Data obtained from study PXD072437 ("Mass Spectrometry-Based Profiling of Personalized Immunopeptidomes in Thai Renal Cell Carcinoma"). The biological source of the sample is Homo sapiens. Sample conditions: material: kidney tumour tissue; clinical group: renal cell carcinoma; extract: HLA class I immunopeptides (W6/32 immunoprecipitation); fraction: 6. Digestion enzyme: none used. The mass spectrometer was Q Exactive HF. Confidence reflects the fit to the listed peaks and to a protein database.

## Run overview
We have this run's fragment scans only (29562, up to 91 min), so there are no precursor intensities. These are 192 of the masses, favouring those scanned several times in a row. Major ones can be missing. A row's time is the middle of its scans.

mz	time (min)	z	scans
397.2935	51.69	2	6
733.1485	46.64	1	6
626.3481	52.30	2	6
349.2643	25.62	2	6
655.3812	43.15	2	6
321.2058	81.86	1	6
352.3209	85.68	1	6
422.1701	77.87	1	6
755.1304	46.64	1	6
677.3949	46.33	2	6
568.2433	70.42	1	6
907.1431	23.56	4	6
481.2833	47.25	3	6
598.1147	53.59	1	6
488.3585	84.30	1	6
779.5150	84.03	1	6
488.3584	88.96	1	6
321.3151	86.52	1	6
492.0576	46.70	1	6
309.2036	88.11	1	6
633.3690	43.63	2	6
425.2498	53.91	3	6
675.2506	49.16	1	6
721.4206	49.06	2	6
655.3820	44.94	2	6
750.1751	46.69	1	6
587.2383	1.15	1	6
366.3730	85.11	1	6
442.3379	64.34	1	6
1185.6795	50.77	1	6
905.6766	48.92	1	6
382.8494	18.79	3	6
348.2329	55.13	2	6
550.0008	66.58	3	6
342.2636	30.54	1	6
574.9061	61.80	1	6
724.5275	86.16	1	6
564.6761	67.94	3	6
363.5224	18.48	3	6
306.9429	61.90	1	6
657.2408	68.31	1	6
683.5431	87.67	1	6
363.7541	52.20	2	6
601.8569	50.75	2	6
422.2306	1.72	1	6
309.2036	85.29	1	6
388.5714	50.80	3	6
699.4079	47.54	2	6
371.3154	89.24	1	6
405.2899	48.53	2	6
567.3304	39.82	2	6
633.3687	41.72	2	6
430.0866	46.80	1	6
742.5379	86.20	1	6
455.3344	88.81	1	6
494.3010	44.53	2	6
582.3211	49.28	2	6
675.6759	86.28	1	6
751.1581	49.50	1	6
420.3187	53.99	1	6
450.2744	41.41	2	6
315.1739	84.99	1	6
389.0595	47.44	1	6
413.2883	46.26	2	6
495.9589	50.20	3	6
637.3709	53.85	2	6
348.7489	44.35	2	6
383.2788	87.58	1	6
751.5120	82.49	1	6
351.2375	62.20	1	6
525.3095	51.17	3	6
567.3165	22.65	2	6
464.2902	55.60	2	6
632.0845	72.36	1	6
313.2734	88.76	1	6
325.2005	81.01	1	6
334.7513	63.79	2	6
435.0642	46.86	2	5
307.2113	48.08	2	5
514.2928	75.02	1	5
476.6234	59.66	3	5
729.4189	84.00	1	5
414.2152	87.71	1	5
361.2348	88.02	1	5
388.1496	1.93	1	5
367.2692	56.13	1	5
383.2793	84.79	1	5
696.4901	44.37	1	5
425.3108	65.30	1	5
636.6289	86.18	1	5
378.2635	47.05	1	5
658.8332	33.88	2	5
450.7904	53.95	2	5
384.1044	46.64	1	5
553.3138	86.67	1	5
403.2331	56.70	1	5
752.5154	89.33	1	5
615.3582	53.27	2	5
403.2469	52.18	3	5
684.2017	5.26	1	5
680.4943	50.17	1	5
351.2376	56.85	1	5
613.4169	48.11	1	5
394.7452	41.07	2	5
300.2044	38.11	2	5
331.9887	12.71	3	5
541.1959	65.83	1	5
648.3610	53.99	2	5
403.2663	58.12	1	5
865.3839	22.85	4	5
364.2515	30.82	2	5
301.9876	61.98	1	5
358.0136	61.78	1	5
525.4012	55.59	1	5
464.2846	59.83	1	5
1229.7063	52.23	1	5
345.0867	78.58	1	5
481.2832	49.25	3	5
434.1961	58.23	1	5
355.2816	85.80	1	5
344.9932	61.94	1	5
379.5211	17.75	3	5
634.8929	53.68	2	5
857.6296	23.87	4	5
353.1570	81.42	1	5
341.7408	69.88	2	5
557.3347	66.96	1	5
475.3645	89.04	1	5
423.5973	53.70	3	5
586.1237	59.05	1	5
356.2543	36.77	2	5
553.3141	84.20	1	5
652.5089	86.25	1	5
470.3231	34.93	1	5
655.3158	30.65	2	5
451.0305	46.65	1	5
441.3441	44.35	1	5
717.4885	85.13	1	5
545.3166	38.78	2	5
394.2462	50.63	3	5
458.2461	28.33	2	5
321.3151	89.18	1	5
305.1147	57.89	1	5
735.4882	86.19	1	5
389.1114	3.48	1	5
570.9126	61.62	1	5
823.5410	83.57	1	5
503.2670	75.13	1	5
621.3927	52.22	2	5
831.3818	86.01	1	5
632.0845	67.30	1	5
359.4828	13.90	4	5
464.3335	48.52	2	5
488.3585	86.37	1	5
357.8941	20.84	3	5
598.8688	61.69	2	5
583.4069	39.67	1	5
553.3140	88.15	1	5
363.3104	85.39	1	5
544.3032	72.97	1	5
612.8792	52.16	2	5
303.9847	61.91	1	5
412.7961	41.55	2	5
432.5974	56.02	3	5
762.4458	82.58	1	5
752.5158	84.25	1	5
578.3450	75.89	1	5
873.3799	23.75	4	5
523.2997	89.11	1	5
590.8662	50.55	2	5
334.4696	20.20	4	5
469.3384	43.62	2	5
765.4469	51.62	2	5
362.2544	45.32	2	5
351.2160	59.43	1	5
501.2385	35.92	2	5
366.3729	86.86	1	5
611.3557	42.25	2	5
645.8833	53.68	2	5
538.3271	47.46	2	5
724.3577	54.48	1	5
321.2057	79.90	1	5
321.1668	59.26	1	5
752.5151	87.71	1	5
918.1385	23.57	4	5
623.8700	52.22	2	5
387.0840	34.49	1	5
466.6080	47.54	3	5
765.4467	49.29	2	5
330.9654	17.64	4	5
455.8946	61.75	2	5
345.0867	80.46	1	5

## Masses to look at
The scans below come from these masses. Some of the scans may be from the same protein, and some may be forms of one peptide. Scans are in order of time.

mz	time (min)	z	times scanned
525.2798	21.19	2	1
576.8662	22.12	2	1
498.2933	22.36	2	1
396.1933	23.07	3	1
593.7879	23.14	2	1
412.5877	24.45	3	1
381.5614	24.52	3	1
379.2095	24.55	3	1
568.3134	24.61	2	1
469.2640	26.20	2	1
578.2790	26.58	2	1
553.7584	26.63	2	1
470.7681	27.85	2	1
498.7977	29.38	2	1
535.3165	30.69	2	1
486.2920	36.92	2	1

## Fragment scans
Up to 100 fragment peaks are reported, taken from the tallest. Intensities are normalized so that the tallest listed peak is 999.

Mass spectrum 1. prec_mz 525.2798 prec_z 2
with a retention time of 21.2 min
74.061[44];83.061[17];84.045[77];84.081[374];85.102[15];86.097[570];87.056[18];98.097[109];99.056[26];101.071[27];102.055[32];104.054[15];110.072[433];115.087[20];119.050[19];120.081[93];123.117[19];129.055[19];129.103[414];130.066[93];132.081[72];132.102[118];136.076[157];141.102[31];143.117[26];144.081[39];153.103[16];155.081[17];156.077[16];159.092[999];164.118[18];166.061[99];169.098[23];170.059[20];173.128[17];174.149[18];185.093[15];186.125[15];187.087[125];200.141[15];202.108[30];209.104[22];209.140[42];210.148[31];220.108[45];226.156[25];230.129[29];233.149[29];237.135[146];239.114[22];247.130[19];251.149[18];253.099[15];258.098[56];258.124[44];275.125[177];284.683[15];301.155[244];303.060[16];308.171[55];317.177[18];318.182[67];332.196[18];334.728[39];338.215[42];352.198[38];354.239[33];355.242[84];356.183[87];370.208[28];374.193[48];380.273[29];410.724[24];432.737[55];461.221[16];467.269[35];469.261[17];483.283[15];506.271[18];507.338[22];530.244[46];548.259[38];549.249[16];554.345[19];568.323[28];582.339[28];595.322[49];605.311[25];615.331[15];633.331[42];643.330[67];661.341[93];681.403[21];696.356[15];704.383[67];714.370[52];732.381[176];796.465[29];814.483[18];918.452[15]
Explained peaks: 132.102 y1 +L; 318.182 y2 +W; 275.125 b2 +HH; 374.193 b3 +V; 548.259 b5 +SS; 661.341 b6 +L; 732.381 b7 +A; 918.452 b8 +W; 356.183 b3-H2O; 530.244 b5-H2O; 643.330 b6-H2O; 714.370 b7-H2O; 247.130 a2; 704.383 a7; 209.140 internal HV-CO; 230.129 internal AW-CO; 237.135 internal HV; 258.124 internal AW; 86.097 imm(L/I); 110.072 imm(H); 159.092 imm(W)
Putative IDs:
#1 HHVSSLAWL	confident
Source protein: WD repeat-containing protein 1 (WDR1, O75083)

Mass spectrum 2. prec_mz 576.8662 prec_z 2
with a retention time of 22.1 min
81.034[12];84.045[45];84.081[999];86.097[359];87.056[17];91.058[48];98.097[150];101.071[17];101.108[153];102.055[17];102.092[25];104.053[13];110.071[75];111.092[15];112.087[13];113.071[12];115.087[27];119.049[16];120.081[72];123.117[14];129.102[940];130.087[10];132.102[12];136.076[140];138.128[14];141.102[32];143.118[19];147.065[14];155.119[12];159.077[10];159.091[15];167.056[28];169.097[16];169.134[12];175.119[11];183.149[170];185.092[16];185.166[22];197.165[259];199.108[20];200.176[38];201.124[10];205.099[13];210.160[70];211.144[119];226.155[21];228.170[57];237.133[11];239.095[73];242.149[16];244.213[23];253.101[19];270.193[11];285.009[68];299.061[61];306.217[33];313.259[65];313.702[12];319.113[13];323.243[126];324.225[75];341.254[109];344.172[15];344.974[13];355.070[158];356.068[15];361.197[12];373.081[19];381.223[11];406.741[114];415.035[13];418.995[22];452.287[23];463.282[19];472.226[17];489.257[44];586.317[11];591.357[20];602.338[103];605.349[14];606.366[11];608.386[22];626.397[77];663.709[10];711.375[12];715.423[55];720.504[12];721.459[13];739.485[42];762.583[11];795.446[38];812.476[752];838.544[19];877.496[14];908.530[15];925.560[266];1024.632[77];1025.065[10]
Explained peaks: 205.099 y1 +W; 361.197 y2 +R; 489.257 y3 +Q; 602.338 y4 +I; 715.423 y5 +I; 812.476 y6 +P; 406.741 y6++; 925.560 y7 +L; 463.282 y7++; 1024.632 y8 +V; 228.170 b2 +KV; 341.254 b3 +L; 344.172 y2-NH3; 472.226 y3-NH3; 795.446 y6-NH3; 908.530 y7-NH3; 210.160 b2-H2O; 211.144 b2-NH3; 323.243 b3-H2O; 324.225 b3-NH3; 101.108 a1; 200.176 a2; 313.259 a3; 452.287 internal PIIQ; 608.386 internal PIIQR; 84.045 imm(Q-NH3); 84.081 imm(K-NH3); 86.097 imm(L/I); 101.071 imm(Q); 112.087 imm(R-NH3); 159.091 imm(W)
Putative IDs:
#1 KVLPIIQRW	confident
Source protein: Histone-lysine N-methyltransferase SETD2 (SETD2, Q9BYW2)

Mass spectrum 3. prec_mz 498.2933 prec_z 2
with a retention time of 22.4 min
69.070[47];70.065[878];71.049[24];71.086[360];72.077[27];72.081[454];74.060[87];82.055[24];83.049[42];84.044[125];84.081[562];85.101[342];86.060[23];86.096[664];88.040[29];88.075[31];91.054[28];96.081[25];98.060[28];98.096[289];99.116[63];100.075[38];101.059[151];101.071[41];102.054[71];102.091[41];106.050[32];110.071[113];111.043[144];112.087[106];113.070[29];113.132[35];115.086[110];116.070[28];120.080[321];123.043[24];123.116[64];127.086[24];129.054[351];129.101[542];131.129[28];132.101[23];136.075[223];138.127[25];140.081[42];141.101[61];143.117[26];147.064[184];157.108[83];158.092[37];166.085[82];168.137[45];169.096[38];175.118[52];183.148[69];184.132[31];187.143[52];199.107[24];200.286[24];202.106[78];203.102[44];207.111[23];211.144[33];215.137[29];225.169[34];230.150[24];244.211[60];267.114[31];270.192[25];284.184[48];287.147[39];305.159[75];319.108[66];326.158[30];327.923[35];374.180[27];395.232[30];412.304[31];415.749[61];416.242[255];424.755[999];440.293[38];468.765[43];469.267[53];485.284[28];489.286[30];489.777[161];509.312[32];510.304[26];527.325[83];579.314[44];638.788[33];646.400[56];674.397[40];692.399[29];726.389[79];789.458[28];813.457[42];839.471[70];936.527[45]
Explained peaks: 166.085 y1 +F; 726.389 y6; 839.471 y7 +L; 270.192 b2 +RL; 440.293 b4 +AV; 527.325 b5 +S; 674.397 b6 +F; 415.749 b7++ +R; 305.159 y2-NH3; 509.312 b5-H2O; 510.304 b5-NH3; 813.457 b7-NH3; 646.400 a6; 489.286 prec-H2O++; 489.777 prec-NH3++; 72.081 imm(V); 86.096 imm(L/I); 112.087 imm(R-NH3); 120.080 imm(F)
Putative IDs:
#1 RLAVSFRF	probable
Source protein: Contactin-associated protein 1 (CNTNAP1, P78357)

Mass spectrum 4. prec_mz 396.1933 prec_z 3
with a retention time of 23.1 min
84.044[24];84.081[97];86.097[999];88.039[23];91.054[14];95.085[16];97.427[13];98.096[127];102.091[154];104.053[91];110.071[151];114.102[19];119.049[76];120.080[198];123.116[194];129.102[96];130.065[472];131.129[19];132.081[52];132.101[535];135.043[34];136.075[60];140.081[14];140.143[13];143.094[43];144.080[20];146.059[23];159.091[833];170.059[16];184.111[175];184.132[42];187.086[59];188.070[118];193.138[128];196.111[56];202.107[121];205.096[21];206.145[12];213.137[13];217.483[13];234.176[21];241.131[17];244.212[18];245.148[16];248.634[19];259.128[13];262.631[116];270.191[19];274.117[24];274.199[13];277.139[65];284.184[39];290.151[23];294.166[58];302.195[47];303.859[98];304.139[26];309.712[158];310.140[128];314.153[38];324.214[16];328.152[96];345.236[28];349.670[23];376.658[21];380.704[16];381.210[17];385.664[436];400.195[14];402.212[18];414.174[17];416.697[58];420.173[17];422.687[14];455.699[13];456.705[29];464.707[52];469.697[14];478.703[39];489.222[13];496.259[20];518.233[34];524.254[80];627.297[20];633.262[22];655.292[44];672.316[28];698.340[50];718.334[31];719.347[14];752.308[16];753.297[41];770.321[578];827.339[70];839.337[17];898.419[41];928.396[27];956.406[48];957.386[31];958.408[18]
Explained peaks: 132.101 y1 +L; 294.166 b2 +HR; 524.254 b4 +TE; 262.631 b4++; 655.292 b5 +M; 328.152 b5++; 770.321 b6 +D; 385.664 b6++; 956.406 b7 +W; 478.703 b7++; 277.139 b2-NH3; 752.308 b6-H2O; 753.297 b6-NH3; 376.658 b6-H2O++; 469.697 b7-H2O++; 496.259 a4; 627.297 a5; 518.233 internal RTEM; 84.044 imm(E-H2O); 86.097 imm(L/I); 88.039 imm(D); 104.053 imm(M); 110.071 imm(H); 159.091 imm(W)
Putative IDs:
#1 HRTEMDWVL	confident
Source protein: Heterogeneous nuclear ribonucleoprotein F (HNRNPF, P52597)

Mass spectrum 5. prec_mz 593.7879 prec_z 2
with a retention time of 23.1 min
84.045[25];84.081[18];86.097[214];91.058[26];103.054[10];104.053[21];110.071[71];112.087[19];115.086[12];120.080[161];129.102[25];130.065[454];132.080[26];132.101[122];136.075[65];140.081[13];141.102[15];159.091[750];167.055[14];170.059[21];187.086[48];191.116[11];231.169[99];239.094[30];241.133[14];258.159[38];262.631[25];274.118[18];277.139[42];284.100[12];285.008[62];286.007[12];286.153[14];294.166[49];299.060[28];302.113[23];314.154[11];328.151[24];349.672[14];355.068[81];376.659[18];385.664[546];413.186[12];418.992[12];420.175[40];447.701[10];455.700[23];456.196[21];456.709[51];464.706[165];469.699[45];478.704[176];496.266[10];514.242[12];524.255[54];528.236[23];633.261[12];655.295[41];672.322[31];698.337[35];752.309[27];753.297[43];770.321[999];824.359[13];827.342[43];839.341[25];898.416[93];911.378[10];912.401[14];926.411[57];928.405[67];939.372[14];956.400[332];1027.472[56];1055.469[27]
The same neutral mass as scan 4, in a different charge state and at about the same time. Recurring here: that scan's b4++, b5, b5++, b6, b6++, b7, b7++ and y1.
Explained peaks: 132.101 y1 +L; 231.169 y2 +V; 294.166 b2 +HR; 524.255 b4 +TE; 262.631 b4++; 655.295 b5 +M; 328.151 b5++; 770.321 b6 +D; 385.664 b6++; 956.400 b7 +W; 478.704 b7++; 1055.469 b8 +V; 528.236 b8++; 277.139 b2-NH3; 752.309 b6-H2O; 753.297 b6-NH3; 376.659 b6-H2O++; 939.372 b7-NH3; 469.699 b7-H2O++; 928.405 a7; 1027.472 a8; 258.159 internal WV-CO; 274.118 internal DW-CO; 286.153 internal WV; 302.113 internal DW; 84.045 imm(E-H2O); 86.097 imm(L/I); 104.053 imm(M); 110.071 imm(H); 112.087 imm(R-NH3); 159.091 imm(W)
Putative IDs:
#1 HRTEMDWVL	confident
Source protein: Heterogeneous nuclear ribonucleoprotein F (HNRNPF, P52597)

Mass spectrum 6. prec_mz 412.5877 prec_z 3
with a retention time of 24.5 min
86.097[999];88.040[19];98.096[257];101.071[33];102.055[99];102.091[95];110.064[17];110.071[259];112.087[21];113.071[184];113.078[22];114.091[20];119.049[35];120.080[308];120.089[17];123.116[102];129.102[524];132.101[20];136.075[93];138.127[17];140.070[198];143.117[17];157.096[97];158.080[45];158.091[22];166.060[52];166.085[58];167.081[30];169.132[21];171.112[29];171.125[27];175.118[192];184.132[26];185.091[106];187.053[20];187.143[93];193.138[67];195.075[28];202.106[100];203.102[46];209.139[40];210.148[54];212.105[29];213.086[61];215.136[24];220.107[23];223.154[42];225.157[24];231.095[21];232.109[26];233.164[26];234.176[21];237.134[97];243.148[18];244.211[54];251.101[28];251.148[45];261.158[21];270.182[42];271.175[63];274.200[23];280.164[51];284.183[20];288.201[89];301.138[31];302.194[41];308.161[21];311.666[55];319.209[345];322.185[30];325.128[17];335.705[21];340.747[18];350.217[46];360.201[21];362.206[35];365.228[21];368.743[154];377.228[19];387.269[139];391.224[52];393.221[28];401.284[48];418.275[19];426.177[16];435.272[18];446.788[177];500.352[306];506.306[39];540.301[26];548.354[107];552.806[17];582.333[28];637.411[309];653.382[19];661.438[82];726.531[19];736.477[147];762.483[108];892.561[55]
Explained peaks: 175.118 y1 +R; 288.201 y2 +L; 387.269 y3 +V; 500.352 y4 +L; 637.411 y5 +H; 319.209 y5++; 736.477 y6 +V; 368.743 y6++; 418.275 y7++ +V; 892.561 y8 +G; 446.788 y8++; 231.095 b2 +ET; 158.091 y1-NH3; 271.175 y2-NH3; 213.086 b2-H2O; 102.055 a1; 203.102 a2; 129.102 internal GV-CO; 143.117 internal IG-CO; 157.096 internal GV; 171.112 internal IG; 187.143 internal TI-CO; 209.139 internal VH-CO; 215.136 internal TI; 223.154 internal HL-CO; 237.134 internal VH; 251.148 internal HL; 270.182 internal IGV; 350.217 internal VHL; 393.221 internal GVVH; 86.097 imm(L/I); 110.071 imm(H); 112.087 imm(R-NH3)
Putative IDs:
#1 ETIGVVHLVLR	confident
Source protein: E3 ubiquitin-protein ligase RNF213 (RNF213, Q63HN8)

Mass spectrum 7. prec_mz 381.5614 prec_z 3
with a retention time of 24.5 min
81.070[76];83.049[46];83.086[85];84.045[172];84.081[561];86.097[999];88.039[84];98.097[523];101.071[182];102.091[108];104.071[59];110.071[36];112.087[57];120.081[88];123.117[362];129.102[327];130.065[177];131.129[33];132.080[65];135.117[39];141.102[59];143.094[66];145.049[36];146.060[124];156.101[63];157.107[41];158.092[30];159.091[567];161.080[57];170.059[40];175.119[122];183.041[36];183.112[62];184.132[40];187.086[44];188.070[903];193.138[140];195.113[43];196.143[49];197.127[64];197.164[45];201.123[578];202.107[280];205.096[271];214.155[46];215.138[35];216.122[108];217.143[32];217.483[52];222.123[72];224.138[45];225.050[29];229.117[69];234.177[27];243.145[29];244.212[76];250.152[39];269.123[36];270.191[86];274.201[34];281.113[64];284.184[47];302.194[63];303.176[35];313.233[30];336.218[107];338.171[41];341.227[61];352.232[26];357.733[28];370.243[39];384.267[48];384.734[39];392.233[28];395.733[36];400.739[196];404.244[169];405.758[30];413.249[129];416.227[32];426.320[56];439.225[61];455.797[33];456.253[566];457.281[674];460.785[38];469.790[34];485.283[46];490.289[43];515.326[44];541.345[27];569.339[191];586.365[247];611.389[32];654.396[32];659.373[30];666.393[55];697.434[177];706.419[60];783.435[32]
Explained peaks: 205.096 y1 +W; 270.191 b2 +RL; 341.227 b3 +A; 456.253 b4 +D; 569.339 b5 +L; 697.434 b6 +K; 413.249 b7++ +Q; 469.790 b8++ +L; 187.086 y1-H2O; 439.225 b4-NH3; 404.244 b7-H2O++; 460.785 b8-H2O++; 313.233 a3; 541.345 a5; 370.243 internal LKQ; 84.045 imm(Q-NH3); 84.081 imm(K-NH3); 86.097 imm(L/I); 88.039 imm(D); 101.071 imm(Q); 112.087 imm(R-NH3); 159.091 imm(W)
Putative IDs:
#1 RLADLKQLW	confident
Source protein: Spectrin beta chain, non-erythrocytic 1 (SPTBN1, Q01082)

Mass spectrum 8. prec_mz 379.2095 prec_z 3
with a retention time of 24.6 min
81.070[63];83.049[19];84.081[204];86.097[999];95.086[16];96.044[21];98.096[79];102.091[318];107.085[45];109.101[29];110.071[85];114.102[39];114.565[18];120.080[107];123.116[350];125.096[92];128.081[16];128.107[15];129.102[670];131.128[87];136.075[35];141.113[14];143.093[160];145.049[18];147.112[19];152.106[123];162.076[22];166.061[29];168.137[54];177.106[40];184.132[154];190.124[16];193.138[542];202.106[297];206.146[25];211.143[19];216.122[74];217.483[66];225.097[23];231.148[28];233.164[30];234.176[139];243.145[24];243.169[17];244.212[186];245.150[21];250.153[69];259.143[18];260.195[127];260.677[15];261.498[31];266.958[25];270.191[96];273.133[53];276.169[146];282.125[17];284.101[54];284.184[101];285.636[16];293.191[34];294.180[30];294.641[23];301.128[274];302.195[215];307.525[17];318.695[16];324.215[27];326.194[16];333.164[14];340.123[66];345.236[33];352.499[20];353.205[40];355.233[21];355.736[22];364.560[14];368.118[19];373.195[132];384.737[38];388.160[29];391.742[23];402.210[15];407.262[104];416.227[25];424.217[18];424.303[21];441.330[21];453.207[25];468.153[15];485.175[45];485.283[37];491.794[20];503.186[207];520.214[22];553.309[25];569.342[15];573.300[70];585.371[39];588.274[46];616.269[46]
Explained peaks: 260.195 y2 +KL; 407.262 y3 +F; 260.677 y4++ +I; 301.128 b2 +YH; 388.160 b3 +S; 503.186 b4 +D; 616.269 b5 +I; 243.169 y2-NH3; 485.175 b4-H2O; 273.133 a2; 588.274 a5; 340.123 internal HSD; 453.207 internal HSDI; 84.081 imm(K-NH3); 86.097 imm(L/I); 110.071 imm(H); 120.080 imm(F); 136.075 imm(Y)
Putative IDs:
#1 YHSDIIFKL	confident
Source protein: Cytochrome P450 4X1 (CYP4X1, Q8N118)

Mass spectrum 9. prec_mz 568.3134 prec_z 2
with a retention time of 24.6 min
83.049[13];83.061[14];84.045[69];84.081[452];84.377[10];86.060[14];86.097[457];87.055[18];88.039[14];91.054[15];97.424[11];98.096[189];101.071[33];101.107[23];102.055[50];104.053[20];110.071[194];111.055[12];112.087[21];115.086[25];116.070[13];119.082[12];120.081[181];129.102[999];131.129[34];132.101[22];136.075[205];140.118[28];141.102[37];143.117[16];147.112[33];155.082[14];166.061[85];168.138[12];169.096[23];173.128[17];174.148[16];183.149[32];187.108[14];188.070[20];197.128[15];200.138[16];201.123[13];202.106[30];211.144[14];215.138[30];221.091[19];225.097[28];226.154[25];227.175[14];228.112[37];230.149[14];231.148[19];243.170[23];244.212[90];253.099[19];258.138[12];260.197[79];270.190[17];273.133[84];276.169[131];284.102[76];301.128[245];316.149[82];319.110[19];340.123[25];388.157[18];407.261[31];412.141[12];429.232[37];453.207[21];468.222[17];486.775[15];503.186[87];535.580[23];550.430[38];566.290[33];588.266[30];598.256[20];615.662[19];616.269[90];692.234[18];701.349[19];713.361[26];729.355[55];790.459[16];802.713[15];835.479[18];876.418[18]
The same neutral mass as scan 8, at another charge and at about the same time. Recurring here: scan 8's b2, b3, b4, b5, y2 and y3.
Explained peaks: 132.101 y1 +L; 260.197 y2 +K; 407.261 y3 +F; 835.479 y7; 486.775 y8++ +H; 301.128 b2 +YH; 388.157 b3 +S; 503.186 b4 +D; 616.269 b5 +I; 729.355 b6 +I; 876.418 b7 +F; 243.170 y2-NH3; 598.256 b5-H2O; 273.133 a2; 316.149 internal SDI; 340.123 internal HSD; 429.232 internal SDII; 453.207 internal HSDI; 84.081 imm(K-NH3); 86.097 imm(L/I); 88.039 imm(D); 101.107 imm(K); 110.071 imm(H); 120.081 imm(F); 136.075 imm(Y)
Putative IDs:
#1 YHSDIIFKL	confident
Source protein: Cytochrome P450 4X1 (CYP4X1, Q8N118)

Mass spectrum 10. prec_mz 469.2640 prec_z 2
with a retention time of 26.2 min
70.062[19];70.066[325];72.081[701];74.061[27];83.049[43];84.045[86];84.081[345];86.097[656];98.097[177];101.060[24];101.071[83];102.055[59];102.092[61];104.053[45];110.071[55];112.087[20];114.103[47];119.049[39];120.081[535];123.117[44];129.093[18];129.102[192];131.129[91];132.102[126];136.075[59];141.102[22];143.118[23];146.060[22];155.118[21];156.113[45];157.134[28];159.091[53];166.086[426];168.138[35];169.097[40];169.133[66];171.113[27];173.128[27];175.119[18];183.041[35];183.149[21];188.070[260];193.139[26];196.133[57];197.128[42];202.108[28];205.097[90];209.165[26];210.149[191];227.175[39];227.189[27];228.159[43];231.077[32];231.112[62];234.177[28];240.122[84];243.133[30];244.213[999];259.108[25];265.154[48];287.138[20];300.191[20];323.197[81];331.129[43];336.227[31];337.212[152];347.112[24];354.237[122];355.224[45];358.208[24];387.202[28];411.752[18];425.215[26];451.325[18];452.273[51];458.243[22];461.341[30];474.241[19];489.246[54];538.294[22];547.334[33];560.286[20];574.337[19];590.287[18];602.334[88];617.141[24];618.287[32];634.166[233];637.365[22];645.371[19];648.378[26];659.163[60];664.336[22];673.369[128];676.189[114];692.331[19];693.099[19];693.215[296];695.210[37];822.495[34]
Explained peaks: 166.086 y1 +F; 265.154 y2 +V; 358.208 b4; 489.246 b5 +M; 602.334 b6 +L; 673.369 b7 +A; 574.337 a6; 645.371 a7; 72.081 imm(V); 84.081 imm(K-NH3); 86.097 imm(L/I); 104.053 imm(M); 120.081 imm(F)
Putative IDs:
#1 KSAAMLAVF	probable
Source protein: Sterol O-acyltransferase 1 (SOAT1, P35610)

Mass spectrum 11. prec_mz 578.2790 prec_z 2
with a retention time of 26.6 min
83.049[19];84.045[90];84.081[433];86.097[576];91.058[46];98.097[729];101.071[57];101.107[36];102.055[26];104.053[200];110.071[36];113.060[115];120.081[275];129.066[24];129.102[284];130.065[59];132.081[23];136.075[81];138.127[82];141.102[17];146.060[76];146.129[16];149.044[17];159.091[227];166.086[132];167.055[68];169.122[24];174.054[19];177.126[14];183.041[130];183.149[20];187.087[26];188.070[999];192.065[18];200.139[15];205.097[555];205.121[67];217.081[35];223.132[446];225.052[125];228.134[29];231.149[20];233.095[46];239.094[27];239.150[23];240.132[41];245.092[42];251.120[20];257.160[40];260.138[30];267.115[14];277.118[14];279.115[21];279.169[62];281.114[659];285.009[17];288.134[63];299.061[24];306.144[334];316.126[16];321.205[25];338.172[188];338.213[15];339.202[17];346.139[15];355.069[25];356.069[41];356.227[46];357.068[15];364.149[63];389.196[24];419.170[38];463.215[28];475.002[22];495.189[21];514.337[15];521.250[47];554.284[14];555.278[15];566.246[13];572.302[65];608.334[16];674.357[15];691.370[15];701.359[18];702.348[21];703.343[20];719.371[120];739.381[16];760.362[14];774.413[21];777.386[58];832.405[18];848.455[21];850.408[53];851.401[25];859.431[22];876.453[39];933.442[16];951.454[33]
Explained peaks: 205.097 y1 +W; 306.144 y2 +T; 257.160 b2 +KQ; 356.227 b3 +V; 572.302 b5 +SE; 719.371 b6 +F; 850.408 b7 +M; 951.454 b8 +T; 187.087 y1-H2O; 288.134 y2-H2O; 419.170 y3-H2O; 566.246 y4-H2O; 239.150 b2-H2O; 240.132 b2-NH3; 338.213 b3-H2O; 339.202 b3-NH3; 554.284 b5-H2O; 555.278 b5-NH3; 701.359 b6-H2O; 702.348 b6-NH3; 832.405 b7-H2O; 933.442 b8-H2O; 101.107 a1; 691.370 a6; 346.139 internal SEF-H2O; 364.149 internal SEF; 463.215 internal VSEF; 495.189 internal SEFM; 84.045 imm(E-H2O); 84.081 imm(K-NH3); 101.071 imm(Q); 102.055 imm(E); 104.053 imm(M); 120.081 imm(F); 159.091 imm(W)
Putative IDs:
#1 KQVSEFMTW	confident
Source protein: Ras-GEF domain-containing family member 1B (RASGEF1B, Q0VAM2)

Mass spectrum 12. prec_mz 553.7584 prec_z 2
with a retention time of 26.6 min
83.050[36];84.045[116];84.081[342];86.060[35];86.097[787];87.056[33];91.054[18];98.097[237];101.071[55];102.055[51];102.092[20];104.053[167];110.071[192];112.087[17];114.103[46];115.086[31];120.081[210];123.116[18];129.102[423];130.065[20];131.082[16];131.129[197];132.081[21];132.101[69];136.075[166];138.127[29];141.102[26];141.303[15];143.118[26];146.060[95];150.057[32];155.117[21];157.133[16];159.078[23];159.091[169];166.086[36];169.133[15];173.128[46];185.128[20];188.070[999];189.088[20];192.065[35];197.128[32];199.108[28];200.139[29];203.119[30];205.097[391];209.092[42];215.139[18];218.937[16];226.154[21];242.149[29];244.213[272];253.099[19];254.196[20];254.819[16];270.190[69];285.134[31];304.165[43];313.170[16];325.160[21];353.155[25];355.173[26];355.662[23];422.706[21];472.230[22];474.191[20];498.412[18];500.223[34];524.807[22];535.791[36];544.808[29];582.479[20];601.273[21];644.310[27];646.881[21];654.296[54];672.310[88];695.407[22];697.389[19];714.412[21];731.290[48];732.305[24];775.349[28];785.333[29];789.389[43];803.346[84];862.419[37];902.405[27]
Explained peaks: 205.097 y1 +W; 304.165 y2 +V; 159.078 b2 +GT; 353.155 b4 +GH; 500.223 b5 +F; 601.273 b6 +T; 672.310 b7 +A; 803.346 b8 +M; 902.405 b9 +V; 654.296 b7-H2O; 785.333 b8-H2O; 131.082 a2; 325.160 a4; 472.230 a5; 644.310 a7; 775.349 a8; 104.053 imm(M); 110.071 imm(H); 120.081 imm(F); 159.091 imm(W)
Putative IDs:
#1 GTGHFTAMVW	confident
Source protein: Golgi-associated plant pathogenesis-related protein 1 (GLIPR2, Q9H4G4)

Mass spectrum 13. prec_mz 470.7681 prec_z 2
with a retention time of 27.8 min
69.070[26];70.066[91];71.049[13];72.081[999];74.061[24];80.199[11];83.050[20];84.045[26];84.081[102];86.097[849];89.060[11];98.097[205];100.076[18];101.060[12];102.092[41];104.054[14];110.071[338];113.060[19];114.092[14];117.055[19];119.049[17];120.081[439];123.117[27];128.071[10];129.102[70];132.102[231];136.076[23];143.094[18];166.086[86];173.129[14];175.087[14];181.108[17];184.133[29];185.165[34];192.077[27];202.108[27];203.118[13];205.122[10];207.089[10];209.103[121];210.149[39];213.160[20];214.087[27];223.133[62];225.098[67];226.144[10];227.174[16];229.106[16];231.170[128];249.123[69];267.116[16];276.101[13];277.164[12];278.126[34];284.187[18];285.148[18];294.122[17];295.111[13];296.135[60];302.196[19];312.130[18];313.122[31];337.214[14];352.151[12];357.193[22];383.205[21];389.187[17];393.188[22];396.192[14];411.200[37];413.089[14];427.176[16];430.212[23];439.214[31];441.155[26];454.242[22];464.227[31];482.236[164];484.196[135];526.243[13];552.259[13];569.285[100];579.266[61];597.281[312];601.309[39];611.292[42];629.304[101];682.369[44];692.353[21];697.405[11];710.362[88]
Explained peaks: 132.102 y1 +L; 231.170 y2 +V; 209.103 b2 +AH; 296.135 b3 +S; 427.176 b4 +M; 484.196 b5 +G; 597.281 b6 +I; 710.362 b7 +I; 114.092 y1-H2O; 213.160 y2-H2O; 278.126 b3-H2O; 579.266 b6-H2O; 692.353 b7-H2O; 181.108 a2; 569.285 a6; 682.369 a7; 207.089 internal HS-H2O; 225.098 internal HS; 227.174 internal II; 276.101 internal SMG; 389.187 internal SMGI; 72.081 imm(V); 86.097 imm(L/I); 104.054 imm(M); 110.071 imm(H)
Putative IDs:
#1 AHSMGIIVL	confident
Source protein: 1,4-alpha-glucan-branching enzyme (GBE1, Q04446)

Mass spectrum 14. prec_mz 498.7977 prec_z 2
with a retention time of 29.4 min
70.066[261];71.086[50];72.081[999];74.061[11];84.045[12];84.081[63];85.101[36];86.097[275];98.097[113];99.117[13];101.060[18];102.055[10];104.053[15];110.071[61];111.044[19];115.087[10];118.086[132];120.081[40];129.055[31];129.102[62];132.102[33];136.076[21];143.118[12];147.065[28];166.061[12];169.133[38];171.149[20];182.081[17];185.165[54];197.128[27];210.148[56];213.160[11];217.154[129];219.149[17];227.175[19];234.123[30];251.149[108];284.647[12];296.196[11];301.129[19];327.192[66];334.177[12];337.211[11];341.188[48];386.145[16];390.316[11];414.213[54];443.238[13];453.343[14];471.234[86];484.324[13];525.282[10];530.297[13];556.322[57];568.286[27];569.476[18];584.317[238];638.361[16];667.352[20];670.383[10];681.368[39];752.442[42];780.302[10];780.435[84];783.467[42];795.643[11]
Explained peaks: 118.086 y1 +V; 217.154 y2 +V; 251.149 b2 +LH; 414.213 b3 +Y; 471.234 b4 +G; 584.317 b5 +L; 681.368 b6 +P; 341.188 b6++; 780.435 b7 +V; 443.238 a4; 556.322 a5; 752.442 a7; 169.133 internal PV-CO; 197.128 internal PV; 296.196 internal PVV; 301.129 internal HY; 334.177 internal YGL; 70.066 imm(P); 72.081 imm(V); 86.097 imm(L/I); 110.071 imm(H); 136.076 imm(Y)
Putative IDs:
#1 LHYGLPVVV	confident
Source protein: Catenin beta-1 (CTNNB1, P35222)

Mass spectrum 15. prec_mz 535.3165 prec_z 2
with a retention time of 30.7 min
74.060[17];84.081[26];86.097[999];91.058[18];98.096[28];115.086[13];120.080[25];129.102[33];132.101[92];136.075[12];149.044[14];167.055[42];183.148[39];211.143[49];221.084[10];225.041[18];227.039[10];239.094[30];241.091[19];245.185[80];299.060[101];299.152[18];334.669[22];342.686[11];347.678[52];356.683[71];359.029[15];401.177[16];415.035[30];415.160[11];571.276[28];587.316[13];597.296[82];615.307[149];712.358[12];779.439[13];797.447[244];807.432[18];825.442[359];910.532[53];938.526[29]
Explained peaks: 132.101 y1 +L; 245.185 y2 +I; 401.177 b3 +ERD; 615.307 b5 +LT; 712.358 b6 +P; 356.683 b6++; 825.442 b7 +L; 938.526 b8 +I; 597.296 b5-H2O; 299.152 b5-H2O++; 347.678 b6-H2O++; 807.432 b7-H2O; 587.316 a5; 797.447 a7; 910.532 a8; 183.148 internal PL-CO; 211.143 internal PL; 74.060 imm(T); 86.097 imm(L/I)
Putative IDs:
#1 ERDLTPLIL	confident
Source protein: E3 ubiquitin-protein ligase RNF213 (RNF213, Q63HN8)

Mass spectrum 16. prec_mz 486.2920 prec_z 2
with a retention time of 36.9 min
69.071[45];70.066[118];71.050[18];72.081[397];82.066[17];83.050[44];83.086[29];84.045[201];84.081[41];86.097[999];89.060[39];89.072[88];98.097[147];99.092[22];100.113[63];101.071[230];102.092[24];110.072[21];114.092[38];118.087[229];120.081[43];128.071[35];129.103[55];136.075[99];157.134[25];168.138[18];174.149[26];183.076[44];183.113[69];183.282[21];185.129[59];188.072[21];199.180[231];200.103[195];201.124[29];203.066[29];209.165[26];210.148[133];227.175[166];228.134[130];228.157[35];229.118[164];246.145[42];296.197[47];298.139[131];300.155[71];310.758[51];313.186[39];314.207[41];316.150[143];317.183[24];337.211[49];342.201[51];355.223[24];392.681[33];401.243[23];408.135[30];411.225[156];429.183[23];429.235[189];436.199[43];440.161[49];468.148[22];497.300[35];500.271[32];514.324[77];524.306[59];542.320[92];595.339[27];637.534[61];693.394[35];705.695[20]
Explained peaks: 118.087 y1 +V; 246.145 y2 +Q; 317.183 y3 +A; 227.175 b2 +IL; 342.201 b3 +D; 429.235 b4 +S; 542.320 b5 +I; 228.134 y2-H2O; 229.118 y2-NH3; 300.155 y3-NH3; 209.165 b2-H2O; 411.225 b4-H2O; 524.306 b5-H2O; 199.180 a2; 314.207 a3; 401.243 a4; 514.324 a5; 157.134 internal IA-CO; 183.113 internal SI-H2O; 185.129 internal IA; 200.103 internal AQ; 201.124 internal SI; 203.066 internal DS; 298.139 internal LDS-H2O; 313.186 internal IAQ; 316.150 internal LDS; 72.081 imm(V); 84.045 imm(Q-NH3); 86.097 imm(L/I); 101.071 imm(Q)
Putative IDs:
#1 ILDSIIAQV	confident
Source protein: Lysine-specific demethylase hairless (HR, O43593)

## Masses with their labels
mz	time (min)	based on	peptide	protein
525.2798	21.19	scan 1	HHVSSLAWL	WDR1
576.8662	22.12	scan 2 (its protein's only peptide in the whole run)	KVLPIIQRW	SETD2 (rests on one peptide)
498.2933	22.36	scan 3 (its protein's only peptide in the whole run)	RLAVSFRF	CNTNAP1 (rests on one peptide)
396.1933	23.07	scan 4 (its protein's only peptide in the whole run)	HRTEMDWVL	HNRNPF (rests on one peptide)
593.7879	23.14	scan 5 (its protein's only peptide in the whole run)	HRTEMDWVL	HNRNPF (rests on one peptide)
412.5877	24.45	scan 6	ETIGVVHLVLR	RNF213
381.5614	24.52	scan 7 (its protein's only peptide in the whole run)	RLADLKQLW	SPTBN1 (rests on one peptide)
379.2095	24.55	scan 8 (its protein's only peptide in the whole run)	YHSDIIFKL	CYP4X1 (rests on one peptide)
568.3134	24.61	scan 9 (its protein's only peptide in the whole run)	YHSDIIFKL	CYP4X1 (rests on one peptide)
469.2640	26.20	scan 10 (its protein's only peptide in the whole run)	KSAAMLAVF	SOAT1 (rests on one peptide)
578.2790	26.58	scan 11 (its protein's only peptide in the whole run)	KQVSEFMTW	RASGEF1B (rests on one peptide)
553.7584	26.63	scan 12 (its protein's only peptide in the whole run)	GTGHFTAMVW	GLIPR2 (rests on one peptide)
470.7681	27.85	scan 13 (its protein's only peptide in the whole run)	AHSMGIIVL	GBE1 (rests on one peptide)
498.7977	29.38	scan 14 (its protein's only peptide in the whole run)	LHYGLPVVV	CTNNB1 (rests on one peptide)
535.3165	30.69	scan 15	ERDLTPLIL	RNF213
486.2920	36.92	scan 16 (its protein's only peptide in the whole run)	ILDSIIAQV	HR (rests on one peptide)

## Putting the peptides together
- Scans 6 and 15: 2 peptides of E3 ubiquitin-protein ligase RNF213 (RNF213, Q63HN8). These scans cover residues 4637-4647 and 4926-4934 of its 5207 residues.